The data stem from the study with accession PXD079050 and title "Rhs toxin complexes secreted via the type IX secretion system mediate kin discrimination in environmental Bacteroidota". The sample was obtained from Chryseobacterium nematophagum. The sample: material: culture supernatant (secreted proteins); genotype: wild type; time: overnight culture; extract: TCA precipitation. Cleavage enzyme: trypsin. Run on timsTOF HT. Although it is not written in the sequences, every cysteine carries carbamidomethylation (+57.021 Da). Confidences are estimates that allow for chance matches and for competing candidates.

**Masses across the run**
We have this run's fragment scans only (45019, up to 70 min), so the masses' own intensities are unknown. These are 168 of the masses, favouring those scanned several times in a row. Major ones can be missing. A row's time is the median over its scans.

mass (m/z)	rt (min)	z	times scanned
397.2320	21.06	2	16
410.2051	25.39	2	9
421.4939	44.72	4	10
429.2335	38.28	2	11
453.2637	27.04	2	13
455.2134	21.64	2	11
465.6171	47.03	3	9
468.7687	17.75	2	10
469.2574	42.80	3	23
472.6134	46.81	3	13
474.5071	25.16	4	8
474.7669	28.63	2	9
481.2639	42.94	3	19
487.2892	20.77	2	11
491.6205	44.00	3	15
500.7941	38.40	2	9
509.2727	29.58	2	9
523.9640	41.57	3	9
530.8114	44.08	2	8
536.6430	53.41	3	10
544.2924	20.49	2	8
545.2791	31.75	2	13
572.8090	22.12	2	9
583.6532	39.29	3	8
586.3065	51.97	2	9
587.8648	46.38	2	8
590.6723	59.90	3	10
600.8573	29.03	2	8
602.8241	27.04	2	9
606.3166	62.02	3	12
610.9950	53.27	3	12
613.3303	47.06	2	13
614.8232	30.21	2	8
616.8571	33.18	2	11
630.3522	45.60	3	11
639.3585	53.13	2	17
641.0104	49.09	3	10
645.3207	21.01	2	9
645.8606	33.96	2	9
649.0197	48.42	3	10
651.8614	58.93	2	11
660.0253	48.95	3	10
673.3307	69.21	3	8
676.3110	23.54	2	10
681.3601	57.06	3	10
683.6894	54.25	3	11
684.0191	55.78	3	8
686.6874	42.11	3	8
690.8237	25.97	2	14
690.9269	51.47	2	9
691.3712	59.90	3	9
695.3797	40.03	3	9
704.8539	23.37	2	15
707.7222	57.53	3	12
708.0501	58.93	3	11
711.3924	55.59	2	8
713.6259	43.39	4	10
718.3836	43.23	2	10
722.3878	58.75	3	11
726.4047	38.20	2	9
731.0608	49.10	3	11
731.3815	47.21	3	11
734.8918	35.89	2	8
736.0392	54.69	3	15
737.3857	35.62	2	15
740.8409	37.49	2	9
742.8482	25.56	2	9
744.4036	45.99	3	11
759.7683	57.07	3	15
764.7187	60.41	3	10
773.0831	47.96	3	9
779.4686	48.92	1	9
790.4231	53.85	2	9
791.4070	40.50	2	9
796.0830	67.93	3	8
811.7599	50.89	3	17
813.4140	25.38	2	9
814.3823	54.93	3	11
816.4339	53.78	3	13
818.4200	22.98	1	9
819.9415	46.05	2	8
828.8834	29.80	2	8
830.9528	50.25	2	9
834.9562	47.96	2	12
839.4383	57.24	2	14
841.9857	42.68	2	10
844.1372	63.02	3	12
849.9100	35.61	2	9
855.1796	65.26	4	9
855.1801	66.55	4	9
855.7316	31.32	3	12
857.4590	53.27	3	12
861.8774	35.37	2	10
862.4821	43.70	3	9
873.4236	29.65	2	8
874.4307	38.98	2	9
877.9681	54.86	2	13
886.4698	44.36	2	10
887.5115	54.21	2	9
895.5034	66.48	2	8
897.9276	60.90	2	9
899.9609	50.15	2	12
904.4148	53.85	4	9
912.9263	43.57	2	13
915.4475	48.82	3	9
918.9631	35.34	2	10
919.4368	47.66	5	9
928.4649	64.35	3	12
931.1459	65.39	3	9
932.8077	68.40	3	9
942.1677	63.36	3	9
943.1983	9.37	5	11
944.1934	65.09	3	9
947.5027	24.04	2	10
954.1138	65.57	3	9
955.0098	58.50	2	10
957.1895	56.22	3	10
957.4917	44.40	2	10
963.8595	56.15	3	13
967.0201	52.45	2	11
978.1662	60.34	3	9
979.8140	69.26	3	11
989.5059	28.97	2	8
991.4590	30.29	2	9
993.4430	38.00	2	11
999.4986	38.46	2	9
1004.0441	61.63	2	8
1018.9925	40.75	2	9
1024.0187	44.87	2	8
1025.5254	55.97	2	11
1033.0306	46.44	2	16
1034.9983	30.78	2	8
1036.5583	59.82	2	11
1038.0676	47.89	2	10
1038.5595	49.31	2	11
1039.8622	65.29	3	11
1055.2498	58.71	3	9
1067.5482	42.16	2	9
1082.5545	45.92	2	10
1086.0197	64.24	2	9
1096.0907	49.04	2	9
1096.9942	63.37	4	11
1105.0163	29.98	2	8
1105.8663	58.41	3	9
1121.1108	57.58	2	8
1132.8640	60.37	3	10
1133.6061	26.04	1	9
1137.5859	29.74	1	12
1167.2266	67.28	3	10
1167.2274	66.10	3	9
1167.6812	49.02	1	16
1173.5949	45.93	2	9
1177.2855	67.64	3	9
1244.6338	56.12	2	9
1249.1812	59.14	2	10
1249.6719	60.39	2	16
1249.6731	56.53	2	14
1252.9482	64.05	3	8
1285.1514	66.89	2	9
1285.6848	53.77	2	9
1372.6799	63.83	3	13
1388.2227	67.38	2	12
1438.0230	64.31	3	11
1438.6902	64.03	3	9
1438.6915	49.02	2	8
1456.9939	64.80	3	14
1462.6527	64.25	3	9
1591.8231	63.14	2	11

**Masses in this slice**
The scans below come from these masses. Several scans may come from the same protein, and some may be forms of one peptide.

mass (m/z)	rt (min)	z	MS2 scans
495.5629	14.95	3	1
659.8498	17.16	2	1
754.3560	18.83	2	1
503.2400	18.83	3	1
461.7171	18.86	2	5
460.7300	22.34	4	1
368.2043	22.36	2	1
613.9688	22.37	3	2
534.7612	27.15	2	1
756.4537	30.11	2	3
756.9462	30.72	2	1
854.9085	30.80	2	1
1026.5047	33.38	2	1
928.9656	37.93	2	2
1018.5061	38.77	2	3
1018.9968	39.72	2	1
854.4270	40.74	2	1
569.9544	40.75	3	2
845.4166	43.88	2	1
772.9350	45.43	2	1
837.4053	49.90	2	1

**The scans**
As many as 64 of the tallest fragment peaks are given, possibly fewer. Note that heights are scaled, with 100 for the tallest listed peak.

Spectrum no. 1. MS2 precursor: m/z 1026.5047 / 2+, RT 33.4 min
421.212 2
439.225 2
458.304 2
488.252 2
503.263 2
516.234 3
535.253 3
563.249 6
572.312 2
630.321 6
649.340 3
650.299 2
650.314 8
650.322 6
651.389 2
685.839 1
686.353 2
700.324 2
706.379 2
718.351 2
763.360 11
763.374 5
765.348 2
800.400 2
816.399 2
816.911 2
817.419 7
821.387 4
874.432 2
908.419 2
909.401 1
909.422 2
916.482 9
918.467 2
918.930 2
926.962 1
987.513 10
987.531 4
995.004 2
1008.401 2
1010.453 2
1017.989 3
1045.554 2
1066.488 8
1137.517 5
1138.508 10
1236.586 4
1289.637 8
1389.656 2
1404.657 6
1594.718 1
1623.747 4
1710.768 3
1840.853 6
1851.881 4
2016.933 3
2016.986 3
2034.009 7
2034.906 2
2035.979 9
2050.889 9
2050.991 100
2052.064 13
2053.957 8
Proposed peptide: TVGYNIDPQTEQM(ox)TPITK (probable)
Identified fragments: 421.212 b4+; 458.304 y4+; 535.253 b5+; 630.321 b6-H2O+; 706.379 y6+; 763.360 b7+; 816.399 y14++; 817.419 y7-NH3+; 1017.989 prec-NH3++; 1289.637 y11+; 1404.657 y12+; 1594.718 b14+; 1851.881 y16+
Looks chimeric with: VIMSGTEVVAGTSGNPNYEK (2+), giving 488.252 b5+; 650.314 y5+; 916.482 b9+; 987.513 b10+; 1137.517 y11+; 1236.586 y12+

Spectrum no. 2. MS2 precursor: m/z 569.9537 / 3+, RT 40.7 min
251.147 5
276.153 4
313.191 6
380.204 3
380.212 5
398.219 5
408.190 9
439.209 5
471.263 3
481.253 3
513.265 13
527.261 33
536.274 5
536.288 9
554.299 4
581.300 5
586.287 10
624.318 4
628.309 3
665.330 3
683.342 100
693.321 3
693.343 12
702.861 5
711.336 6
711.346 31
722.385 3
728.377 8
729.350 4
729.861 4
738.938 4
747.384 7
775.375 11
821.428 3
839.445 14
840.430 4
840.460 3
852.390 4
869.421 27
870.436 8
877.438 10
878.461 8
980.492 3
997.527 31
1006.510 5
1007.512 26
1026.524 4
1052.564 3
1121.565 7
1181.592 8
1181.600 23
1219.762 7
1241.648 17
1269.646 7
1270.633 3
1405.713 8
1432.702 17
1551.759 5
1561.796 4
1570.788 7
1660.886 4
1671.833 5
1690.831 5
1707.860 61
Proposed peptide: HIFEPSKWPFYKE (confident)
Identified fragments: 251.147 b2+; 276.153 y2+; 380.204 b3-H2O+; 398.219 b3+; 408.190 int PFY; 513.265 b8++; 527.261 b4+; 536.288 int PFYK; 586.287 y4+; 624.318 b5+; 665.330 y5-H2O+; 683.342 y5+; 693.343 b6-H2O+; 711.346 b6+; 729.350 y11++; 821.428 b7-H2O+; 839.445 b7+; 852.390 y6-NH3+; 869.421 y6+; 980.492 y7-NH3+; 997.527 y7+; 1007.512 b8-H2O+; 1181.600 y9+; 1241.648 a10+; 1269.646 b10+; 1432.702 b11+; 1570.788 y12+; 1707.860 prec+

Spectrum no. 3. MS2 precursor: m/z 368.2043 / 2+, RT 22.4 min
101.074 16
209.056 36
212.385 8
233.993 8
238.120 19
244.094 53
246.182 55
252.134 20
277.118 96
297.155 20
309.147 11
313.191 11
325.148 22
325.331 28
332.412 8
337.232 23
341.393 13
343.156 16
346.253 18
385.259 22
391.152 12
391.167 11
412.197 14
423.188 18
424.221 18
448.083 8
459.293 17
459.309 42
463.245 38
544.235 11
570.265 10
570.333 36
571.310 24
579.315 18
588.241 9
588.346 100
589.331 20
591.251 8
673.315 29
Proposed peptide: GDVAFVK (unlikely)
Identified fragments: 246.182 y2+; 325.148 b4-H2O+; 343.156 b4+

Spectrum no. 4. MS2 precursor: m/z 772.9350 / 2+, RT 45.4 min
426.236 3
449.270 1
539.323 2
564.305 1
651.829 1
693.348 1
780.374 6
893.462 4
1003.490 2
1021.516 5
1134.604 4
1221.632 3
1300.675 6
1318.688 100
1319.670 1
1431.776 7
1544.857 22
Proposed peptide: ILPSLLGYAEINNK (probable)
Identified fragments: 1021.516 y9+; 1134.604 y10+; 1221.632 y11+; 1300.675 y12-H2O+; 1318.688 y12+; 1431.776 y13+; 1544.857 prec+

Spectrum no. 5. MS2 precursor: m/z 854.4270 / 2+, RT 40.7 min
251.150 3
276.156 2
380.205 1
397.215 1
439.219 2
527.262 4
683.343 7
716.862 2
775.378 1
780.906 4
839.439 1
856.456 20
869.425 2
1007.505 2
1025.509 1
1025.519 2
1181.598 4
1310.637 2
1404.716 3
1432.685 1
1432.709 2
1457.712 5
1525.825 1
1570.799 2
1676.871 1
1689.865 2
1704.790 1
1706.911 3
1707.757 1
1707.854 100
The same neutral mass as scan 2, at another charge and at about the same time. Recurring here: scan 2's b4+, b7+, b11+, y2+, y5+, y6+, y9+ and y12+.
Proposed peptide: HIFEPSKWPFYKE (confident)
Identified fragments: 251.150 b2+; 276.156 y2+; 380.205 b3-H2O+; 439.219 y3+; 527.262 b4+; 683.343 y5+; 716.862 b11++; 780.906 b12++; 839.439 b7+; 869.425 y6+; 1007.505 b8-H2O+; 1025.519 b8+; 1181.598 y9+; 1310.637 y10+; 1404.716 a11+; 1432.709 b11+; 1457.712 y11+; 1570.799 y12+; 1707.854 prec+

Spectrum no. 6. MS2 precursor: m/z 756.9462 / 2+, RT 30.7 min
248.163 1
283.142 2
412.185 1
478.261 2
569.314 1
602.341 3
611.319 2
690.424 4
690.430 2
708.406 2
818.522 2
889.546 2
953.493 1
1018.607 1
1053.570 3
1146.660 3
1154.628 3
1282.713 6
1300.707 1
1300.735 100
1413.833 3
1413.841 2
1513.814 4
Proposed peptide: VIPGQQ(deam)AKPFVVTK (probable) / VIPGQ(deam)QAKPFVVTK (unlikely)
These differ only in where the modification sits.
Identified fragments for the leading candidate: 248.163 y2+; 283.142 int PGQ; 412.185 int PGQQ(deam); 602.341 y11++; 611.319 int PGQQ(deam)AK; 690.424 y6+; 818.522 y7+; 889.546 y8+; 1018.607 y9+; 1146.660 y10+; 1282.713 y12-H2O+; 1300.735 y12+; 1413.833 y13+

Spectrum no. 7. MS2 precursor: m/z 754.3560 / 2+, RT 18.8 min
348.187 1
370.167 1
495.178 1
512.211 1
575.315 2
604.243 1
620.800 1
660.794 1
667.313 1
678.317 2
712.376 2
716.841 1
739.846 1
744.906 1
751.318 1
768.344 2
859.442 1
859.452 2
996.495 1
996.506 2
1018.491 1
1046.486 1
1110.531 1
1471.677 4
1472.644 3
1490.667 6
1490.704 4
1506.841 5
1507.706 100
Proposed peptide: GPNENHFHINGGSK (probable)
Identified fragments: 348.187 y4+; 495.178 b5-NH3+; 512.211 b5+; 575.315 y6+; 712.376 y7+; 716.841 y13-H2O++; 859.442 y8+; 996.506 y9+; 1018.491 a9+; 1046.486 b9+; 1110.531 y10+; 1507.706 prec+

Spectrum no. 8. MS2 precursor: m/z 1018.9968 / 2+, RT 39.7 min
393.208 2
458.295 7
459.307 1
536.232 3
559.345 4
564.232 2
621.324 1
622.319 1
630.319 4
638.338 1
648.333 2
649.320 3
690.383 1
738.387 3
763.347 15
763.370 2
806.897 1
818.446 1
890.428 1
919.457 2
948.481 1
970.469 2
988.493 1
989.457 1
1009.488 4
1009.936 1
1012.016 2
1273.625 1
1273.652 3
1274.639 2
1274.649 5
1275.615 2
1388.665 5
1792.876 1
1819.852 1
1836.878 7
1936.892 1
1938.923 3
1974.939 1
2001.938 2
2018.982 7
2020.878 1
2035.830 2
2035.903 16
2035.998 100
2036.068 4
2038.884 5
Proposed peptide: TVGYN(deam)IDPQTEQMTPITK (probable) / TVGYNIDPQ(deam)TEQMTPITK (unlikely)
These differ only in where the modification sits.
Identified fragments for the leading candidate: 458.295 y4+; 536.232 b5+; 559.345 y5+; 621.324 a6+; 649.320 b6+; 690.383 y6+; 818.446 y7+; 890.428 y15++; 989.457 b9+; 1273.652 y11+; 1388.665 y12+; 1819.852 y16-NH3+; 1836.878 y16+

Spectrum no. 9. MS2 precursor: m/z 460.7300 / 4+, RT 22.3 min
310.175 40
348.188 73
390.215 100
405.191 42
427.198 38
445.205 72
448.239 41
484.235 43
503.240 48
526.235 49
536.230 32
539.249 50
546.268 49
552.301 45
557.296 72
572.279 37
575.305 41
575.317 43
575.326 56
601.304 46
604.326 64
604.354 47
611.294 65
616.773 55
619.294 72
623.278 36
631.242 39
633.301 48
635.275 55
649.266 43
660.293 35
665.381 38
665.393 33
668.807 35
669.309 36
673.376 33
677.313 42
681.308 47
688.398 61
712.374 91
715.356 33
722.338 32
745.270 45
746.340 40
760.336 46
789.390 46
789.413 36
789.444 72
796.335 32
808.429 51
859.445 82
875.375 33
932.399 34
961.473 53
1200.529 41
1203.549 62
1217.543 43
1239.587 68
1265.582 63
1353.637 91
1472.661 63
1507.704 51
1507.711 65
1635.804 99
Relative to scan 7, the neutral mass is about 332.19 Da heavier. Recurring here: that scan's y4+, y6+, y7+ and y8+.
Proposed peptide: GFKGPNENHFHINGGSK (confident)
Identified fragments: 348.188 y4+; 390.215 b4+; 445.205 y5-NH3+; 484.235 y13+++; 503.240 y14+++; 575.317 y6+; 601.304 b6+; 611.294 y11-H2O++; 633.301 b11++; 668.807 y12-NH3++; 669.309 y12-NH3++ M+1; 677.313 y12++; 712.374 y7+; 859.445 y8+; 1239.587 y11+; 1265.582 b11+; 1353.637 y12+; 1507.704 y14+; 1635.804 y15+

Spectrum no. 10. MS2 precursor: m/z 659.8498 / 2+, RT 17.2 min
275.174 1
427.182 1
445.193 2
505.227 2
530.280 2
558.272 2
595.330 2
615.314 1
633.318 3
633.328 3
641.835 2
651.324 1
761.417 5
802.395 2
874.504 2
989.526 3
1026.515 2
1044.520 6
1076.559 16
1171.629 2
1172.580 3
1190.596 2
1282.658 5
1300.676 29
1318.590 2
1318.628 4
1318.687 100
Proposed peptide: unassigned

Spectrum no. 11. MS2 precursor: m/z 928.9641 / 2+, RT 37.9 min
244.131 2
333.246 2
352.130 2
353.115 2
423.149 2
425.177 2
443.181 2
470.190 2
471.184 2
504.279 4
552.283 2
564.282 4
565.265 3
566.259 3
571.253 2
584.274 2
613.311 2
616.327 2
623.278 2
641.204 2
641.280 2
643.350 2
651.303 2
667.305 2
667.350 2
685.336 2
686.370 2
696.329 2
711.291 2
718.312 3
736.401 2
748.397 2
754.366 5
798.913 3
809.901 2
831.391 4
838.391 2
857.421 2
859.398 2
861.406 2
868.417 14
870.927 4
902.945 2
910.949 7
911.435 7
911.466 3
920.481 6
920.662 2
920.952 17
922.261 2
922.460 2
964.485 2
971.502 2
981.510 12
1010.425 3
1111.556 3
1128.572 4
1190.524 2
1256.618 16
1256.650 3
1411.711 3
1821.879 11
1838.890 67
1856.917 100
Proposed peptide: QNSGTLGAFLNSYGDKGK (probable)
Identified fragments: 470.190 b5-H2O+; 471.184 b5-NH3+; 504.279 y5+; 584.274 b6-NH3+; 641.280 b7-NH3+; 667.350 y6+; 754.366 y7+; 798.913 y16-H2O++; 859.398 b9-NH3+; 868.417 y8+; 964.485 y9-NH3+; 971.502 b10-H2O+; 981.510 y9+; 1111.556 y10-NH3+; 1128.572 y10+; 1256.618 y12+; 1856.917 prec+

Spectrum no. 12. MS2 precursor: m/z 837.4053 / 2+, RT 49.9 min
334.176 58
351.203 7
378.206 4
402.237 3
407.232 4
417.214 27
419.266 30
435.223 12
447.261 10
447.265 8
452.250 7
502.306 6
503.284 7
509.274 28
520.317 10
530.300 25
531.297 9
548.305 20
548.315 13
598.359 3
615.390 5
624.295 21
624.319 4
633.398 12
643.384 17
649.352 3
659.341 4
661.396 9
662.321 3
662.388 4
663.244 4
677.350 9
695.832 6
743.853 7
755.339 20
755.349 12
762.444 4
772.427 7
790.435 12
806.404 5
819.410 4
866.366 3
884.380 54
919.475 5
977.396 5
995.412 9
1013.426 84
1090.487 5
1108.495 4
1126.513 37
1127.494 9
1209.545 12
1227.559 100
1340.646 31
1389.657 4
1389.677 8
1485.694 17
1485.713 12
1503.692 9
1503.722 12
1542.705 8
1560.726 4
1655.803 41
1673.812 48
Proposed peptide: IGYLTLEEMDGTFGK (confident)
Identified fragments: 334.176 b3+; 351.203 y3+; 378.206 int YLT; 419.266 a4+; 435.223 y4-NH3+; 447.261 b4+; 452.250 y4+; 509.274 y5+; 520.317 a5+; 530.300 b5-H2O+; 548.305 b5+; 624.295 y6+; 633.398 a6+; 643.384 b6-H2O+; 661.396 b6+; 743.853 y13-NH3++; 755.339 y7+; 762.444 a7+; 772.427 b7-H2O+; 790.435 b7+; 866.366 y8-H2O+; 884.380 y8+; 919.475 b8+; 995.412 y9-H2O+; 1013.426 y9+; 1108.495 y10-H2O+; 1126.513 y10+; 1209.545 y11-H2O+; 1227.559 y11+; 1340.646 y12+; 1485.694 y13-H2O+; 1503.692 y13+; 1542.705 y14-H2O+; 1560.726 y14+; 1673.812 prec+

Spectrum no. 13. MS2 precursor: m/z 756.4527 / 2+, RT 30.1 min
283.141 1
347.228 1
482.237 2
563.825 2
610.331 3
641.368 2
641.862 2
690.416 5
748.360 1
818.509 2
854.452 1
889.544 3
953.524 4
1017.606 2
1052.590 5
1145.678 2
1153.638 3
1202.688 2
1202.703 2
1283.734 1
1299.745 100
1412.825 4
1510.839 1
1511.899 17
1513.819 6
Relative to scan 6, the neutral mass is about 0.99 Da lighter. Recurring here: that scan's y6+, y7+ and y8+. Moved by the same mass: scan 6's y9+ to 1017.606, y10+ to 1145.678, y12+ to 1299.745, y13+ to 1412.825.
Proposed peptide: VIPGQQAKPFVVTK (confident)
Identified fragments: 283.141 int PGQ; 347.228 y3+; 482.237 int PGQQA; 610.331 int PGQQAK; 641.368 y12-H2O++; 641.862 y12-NH3++; 690.416 y6+; 818.509 y7+; 889.544 y8+; 1017.606 y9+; 1145.678 y10+; 1202.688 y11+; 1299.745 y12+; 1412.825 y13+; 1511.899 prec+

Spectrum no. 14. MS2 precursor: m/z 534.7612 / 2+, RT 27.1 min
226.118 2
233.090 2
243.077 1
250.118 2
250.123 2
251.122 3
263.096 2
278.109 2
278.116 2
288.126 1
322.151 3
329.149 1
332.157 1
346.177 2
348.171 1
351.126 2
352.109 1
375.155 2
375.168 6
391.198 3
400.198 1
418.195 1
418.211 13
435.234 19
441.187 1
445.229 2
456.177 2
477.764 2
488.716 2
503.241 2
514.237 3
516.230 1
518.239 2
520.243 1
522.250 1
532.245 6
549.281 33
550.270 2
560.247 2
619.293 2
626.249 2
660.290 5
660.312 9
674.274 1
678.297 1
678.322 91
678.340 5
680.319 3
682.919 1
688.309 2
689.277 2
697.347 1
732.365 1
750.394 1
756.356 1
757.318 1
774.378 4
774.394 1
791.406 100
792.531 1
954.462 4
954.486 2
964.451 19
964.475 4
Proposed peptide: NYIENPYR (confident)
Identified fragments: 250.118 a2+; 278.116 b2+; 375.168 int NPY; 391.198 b3+; 418.211 y3-NH3+; 435.234 y3+; 520.243 b4+; 532.245 y4-NH3+; 549.281 y4+; 660.312 y5-H2O+; 678.322 y5+; 774.378 y6-NH3+; 791.406 y6+; 954.462 y7+

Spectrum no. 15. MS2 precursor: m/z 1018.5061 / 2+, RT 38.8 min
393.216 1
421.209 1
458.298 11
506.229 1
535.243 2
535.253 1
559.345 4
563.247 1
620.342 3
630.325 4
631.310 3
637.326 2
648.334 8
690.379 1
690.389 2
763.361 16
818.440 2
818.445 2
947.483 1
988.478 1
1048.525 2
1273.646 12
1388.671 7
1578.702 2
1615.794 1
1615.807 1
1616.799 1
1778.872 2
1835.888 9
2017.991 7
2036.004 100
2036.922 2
Relative to scan 8, this peptide measures about 0.98 Da lighter. The peaks in common include scan 8's y4+, y5+, y6+, y7+, y11+ and y12+. Shifted by that mass: scan 8's b5+ to 535.253, b6+ to 648.334, b9+ to 988.478, y16+ to 1835.888.
Proposed peptide: TVGYNIDPQTEQMTPITK (confident)
Identified fragments: 393.216 a4+; 421.209 b4+; 458.298 y4+; 535.253 b5+; 559.345 y5+; 620.342 a6+; 630.325 b6-H2O+; 631.310 b6-NH3+; 637.326 y11++; 648.334 b6+; 690.389 y6+; 763.361 b7+; 818.445 y7+; 947.483 y8+; 988.478 b9+; 1048.525 y9+; 1273.646 y11+; 1388.671 y12+; 1578.702 b14+; 1615.794 y14+; 1616.799 y14+ M+1; 1778.872 y15+; 1835.888 y16+; 2036.004 prec+

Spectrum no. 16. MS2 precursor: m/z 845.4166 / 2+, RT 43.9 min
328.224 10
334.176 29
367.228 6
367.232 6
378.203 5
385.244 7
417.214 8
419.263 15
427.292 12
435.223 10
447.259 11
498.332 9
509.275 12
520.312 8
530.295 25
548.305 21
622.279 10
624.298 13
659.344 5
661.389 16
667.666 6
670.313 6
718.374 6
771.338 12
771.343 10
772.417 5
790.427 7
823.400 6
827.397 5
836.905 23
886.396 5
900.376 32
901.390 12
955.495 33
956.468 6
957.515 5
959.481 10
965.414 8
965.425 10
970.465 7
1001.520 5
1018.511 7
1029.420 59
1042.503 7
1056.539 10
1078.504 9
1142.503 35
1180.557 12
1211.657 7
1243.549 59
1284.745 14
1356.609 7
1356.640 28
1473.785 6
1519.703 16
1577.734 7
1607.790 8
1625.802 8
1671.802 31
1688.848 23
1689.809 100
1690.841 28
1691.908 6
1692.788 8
Relative to scan 12, the neutral mass is about 16.02 Da heavier. The peaks in common include scan 12's b3+, b4+, b5+, b6+, b7+, y5+ and y6+. Moved by the same mass: that scan's y12+ to 1356.640, y13+ to 1519.703.
Proposed peptide: IGYLTLEEM(ox)DGTFGK (probable)
Identified fragments: 328.224 int LTL; 334.176 b3+; 378.203 int YLT; 419.263 a4+; 435.223 y4-NH3+; 447.259 b4+; 509.275 y5+; 520.312 a5+; 530.295 b5-H2O+; 548.305 b5+; 622.279 y11++; 624.298 y6+; 661.389 b6+; 670.313 y12-NH3++; 771.338 y7+; 772.417 b7-H2O+; 790.427 b7+; 836.905 prec-NH3++; 900.376 y8+; 965.425 y9-CH4SO+; 1029.420 y9+; 1078.504 y10-CH4SO+; 1142.503 y10+; 1243.549 y11+; 1356.640 y12+; 1519.703 y13+; 1689.809 prec+

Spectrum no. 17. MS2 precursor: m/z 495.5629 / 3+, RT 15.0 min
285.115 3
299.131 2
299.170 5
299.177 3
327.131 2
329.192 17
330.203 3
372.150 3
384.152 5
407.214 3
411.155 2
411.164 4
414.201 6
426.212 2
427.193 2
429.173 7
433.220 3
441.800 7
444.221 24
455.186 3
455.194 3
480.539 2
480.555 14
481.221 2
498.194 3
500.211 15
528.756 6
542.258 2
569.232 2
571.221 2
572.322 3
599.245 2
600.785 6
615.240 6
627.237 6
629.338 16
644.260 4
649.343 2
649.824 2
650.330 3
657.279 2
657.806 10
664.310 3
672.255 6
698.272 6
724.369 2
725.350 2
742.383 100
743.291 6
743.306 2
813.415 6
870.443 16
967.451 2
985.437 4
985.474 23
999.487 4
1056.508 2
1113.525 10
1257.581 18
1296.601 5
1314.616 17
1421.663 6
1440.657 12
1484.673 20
Proposed peptide: unidentified

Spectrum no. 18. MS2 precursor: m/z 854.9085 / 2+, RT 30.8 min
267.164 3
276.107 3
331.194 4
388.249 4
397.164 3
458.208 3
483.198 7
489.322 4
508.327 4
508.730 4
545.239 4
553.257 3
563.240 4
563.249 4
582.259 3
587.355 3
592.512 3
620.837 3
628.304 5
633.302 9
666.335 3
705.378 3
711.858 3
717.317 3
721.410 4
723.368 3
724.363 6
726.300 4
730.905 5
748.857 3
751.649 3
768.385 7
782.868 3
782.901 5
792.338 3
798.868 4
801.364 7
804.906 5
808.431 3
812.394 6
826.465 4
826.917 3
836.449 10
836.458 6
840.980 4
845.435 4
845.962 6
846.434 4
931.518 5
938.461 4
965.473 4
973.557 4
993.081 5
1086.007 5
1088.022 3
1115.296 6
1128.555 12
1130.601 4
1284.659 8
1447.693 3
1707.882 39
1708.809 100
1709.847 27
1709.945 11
Proposed peptide: SSSYGVYEN(deam)GKFIEK (possible)
Identified fragments: 563.249 b6-H2O+; 721.410 y6+; 724.363 y12++; 726.300 b7-H2O+; 836.449 y7+; 1128.555 y9+; 1284.659 y11+; 1447.693 y12+; 1708.809 prec+

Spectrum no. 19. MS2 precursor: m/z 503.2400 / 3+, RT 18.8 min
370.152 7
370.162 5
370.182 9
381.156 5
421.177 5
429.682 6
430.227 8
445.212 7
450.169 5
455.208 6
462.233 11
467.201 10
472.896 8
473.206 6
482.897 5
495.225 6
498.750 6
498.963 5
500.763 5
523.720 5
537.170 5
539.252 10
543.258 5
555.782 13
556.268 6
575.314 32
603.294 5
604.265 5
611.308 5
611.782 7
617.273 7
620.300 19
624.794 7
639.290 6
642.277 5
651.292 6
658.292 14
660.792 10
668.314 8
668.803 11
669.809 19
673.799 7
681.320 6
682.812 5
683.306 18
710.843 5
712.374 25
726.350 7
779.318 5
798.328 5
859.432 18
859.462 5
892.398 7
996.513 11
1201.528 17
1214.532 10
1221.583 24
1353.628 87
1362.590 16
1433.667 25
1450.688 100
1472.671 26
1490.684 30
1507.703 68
The same neutral mass as scan 7, at another charge and at about the same time. Recurring here: that scan's y6+, y7+, y8+ and y9+.
Proposed peptide: GPNENHFHINGGSK (confident)
Identified fragments: 381.156 int ENH; 430.227 y8++; 445.212 y5-NH3+; 462.233 y5+; 467.201 b8++; 498.750 y9++; 555.782 y10++; 575.314 y6+; 611.782 y11-NH3++; 620.300 y11++; 668.314 y12-H2O++; 668.803 y12-NH3++; 712.374 y7+; 779.318 b7-NH3+; 859.432 y8+; 996.513 y9+; 1221.583 y11-H2O+; 1353.628 y12+; 1433.667 y13-NH3+; 1450.688 y13+; 1507.703 prec+

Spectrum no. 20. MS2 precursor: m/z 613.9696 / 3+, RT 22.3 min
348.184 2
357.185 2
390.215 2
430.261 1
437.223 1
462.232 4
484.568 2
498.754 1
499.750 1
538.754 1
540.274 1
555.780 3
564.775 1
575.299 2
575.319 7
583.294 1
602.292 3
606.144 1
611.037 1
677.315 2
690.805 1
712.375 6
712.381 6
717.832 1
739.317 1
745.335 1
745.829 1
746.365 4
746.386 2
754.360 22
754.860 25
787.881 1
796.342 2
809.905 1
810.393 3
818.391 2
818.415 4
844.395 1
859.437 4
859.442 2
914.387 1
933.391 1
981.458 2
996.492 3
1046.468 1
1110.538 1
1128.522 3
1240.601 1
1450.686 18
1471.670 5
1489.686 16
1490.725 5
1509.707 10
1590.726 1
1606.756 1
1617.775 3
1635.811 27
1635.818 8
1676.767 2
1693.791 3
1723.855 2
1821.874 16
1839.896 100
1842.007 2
The same neutral mass as scan 9, in a different charge state and at about the same time. Shared peaks include that scan's b4+, y4+, y6+, y7+, y8+, y12++ and y15+.
Proposed peptide: GFKGPNENHFHINGGSK (confident)
Identified fragments: 348.184 y4+; 390.215 b4+; 462.232 y5+; 498.754 y9++; 555.780 y10++; 564.775 b10++; 575.319 y6+; 583.294 b6-H2O+; 677.315 y12++; 712.375 y7+; 739.317 int PNENHF; 745.829 y14-NH3++; 754.360 y14++; 754.860 y14++ M+1; 809.905 y15-NH3++; 818.391 y15++; 844.395 b8+; 859.442 y8+; 981.458 b9+; 996.492 y9+; 1110.538 y10+; 1128.522 b10+; 1450.686 y13+; 1489.686 y14-H2O+; 1606.756 b15+; 1617.775 y15-H2O+; 1635.811 y15+; 1676.767 b16-NH3+; 1693.791 b16+; 1839.896 prec+

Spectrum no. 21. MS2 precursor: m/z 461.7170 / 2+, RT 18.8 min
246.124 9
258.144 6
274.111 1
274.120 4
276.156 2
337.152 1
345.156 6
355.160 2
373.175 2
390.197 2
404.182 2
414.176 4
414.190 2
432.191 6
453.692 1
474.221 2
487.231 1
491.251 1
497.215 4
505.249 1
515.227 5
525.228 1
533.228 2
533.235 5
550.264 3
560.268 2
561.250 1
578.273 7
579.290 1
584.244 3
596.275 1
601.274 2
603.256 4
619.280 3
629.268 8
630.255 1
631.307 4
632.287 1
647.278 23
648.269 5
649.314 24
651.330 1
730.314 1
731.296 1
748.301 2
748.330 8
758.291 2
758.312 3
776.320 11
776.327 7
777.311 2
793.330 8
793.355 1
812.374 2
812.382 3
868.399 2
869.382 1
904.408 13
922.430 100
Proposed peptide: MVSNTNQ(deam)K (unlikely) / MVNSTNQ(deam)K (unlikely)
Two adjacent residues could be the other way round.
Identified fragments for the leading candidate: 246.124 y4++; 258.144 y2-H2O+; 276.156 y2+; 373.175 y3-NH3+; 390.197 y3+; 414.176 b4-H2O+; 432.191 b4+; 474.221 y4-NH3+; 491.251 y4+; 515.227 b5-H2O+; 533.235 b5+; 629.268 b6-H2O+; 630.255 b6-NH3+; 647.278 b6+; 748.330 a7+; 758.312 b7-H2O+; 776.327 b7+; 922.430 prec+

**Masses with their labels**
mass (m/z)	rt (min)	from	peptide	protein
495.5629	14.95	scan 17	unknown	-
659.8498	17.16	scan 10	unknown	-
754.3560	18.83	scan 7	GPNENHFHINGGSK	Uncharacterized protein (A0A3M7LBD7)
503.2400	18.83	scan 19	GPNENHFHINGGSK	Uncharacterized protein (A0A3M7LBD7)
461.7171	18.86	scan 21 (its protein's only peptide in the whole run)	MVSNTNQ(deam)K (only a guess)	DUF4292 domain-containing protein (A0A3M7LCF6), if the peptide is right (rests on one peptide)
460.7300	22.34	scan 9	GFKGPNENHFHINGGSK	Uncharacterized protein (A0A3M7LBD7)
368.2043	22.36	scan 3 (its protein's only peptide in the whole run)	GDVAFVK (only a guess)	TF of Bos taurus, a contaminant, if the peptide is right (rests on one peptide)
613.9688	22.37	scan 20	GFKGPNENHFHINGGSK	Uncharacterized protein (A0A3M7LBD7)
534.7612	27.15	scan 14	NYIENPYR	Uncharacterized protein (A0A3M7LBD7)
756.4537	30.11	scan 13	VIPGQQAKPFVVTK	Uncharacterized protein (A0A3M7LBD7)
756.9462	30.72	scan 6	VIPGQQ(deam)AKPFVVTK (site uncertain)	Uncharacterized protein (A0A3M7LBD7)
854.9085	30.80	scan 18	SSSYGVYEN(deam)GKFIEK (only a guess)	Uncharacterized protein (A0A3M7LBD7), if the peptide is right
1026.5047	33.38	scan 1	TVGYNIDPQTEQM(ox)TPITK	Uncharacterized protein (A0A3M7LBD7)
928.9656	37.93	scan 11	QNSGTLGAFLNSYGDKGK	TonB-dependent receptor (A0A3M7L8W3)
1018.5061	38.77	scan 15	TVGYNIDPQTEQMTPITK	Uncharacterized protein (A0A3M7LBD7)
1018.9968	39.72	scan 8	TVGYN(deam)IDPQTEQMTPITK (site uncertain)	Uncharacterized protein (A0A3M7LBD7)
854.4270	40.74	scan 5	HIFEPSKWPFYKE	Uncharacterized protein (A0A3M7LBD7)
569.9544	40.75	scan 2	HIFEPSKWPFYKE	Uncharacterized protein (A0A3M7LBD7)
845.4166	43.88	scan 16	IGYLTLEEM(ox)DGTFGK	Uncharacterized protein (A0A3M7LBD7)
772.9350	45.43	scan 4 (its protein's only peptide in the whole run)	ILPSLLGYAEINNK	Tagaturonate reductase (A0A3M7TNB2) (rests on one peptide)
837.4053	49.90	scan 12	IGYLTLEEMDGTFGK	Uncharacterized protein (A0A3M7LBD7)

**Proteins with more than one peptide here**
- Scans 1, 2, 5, 6, 7, 8, 9, 12, 13, 14, 15, 16, 19 and 20: 7 peptides of Uncharacterized protein (D1632_10705, A0A3M7LBD7). These scans cover residues 18-50, 56-69, 83-90 and 115-144 of its 144 residues. Scan 18 may belong here too.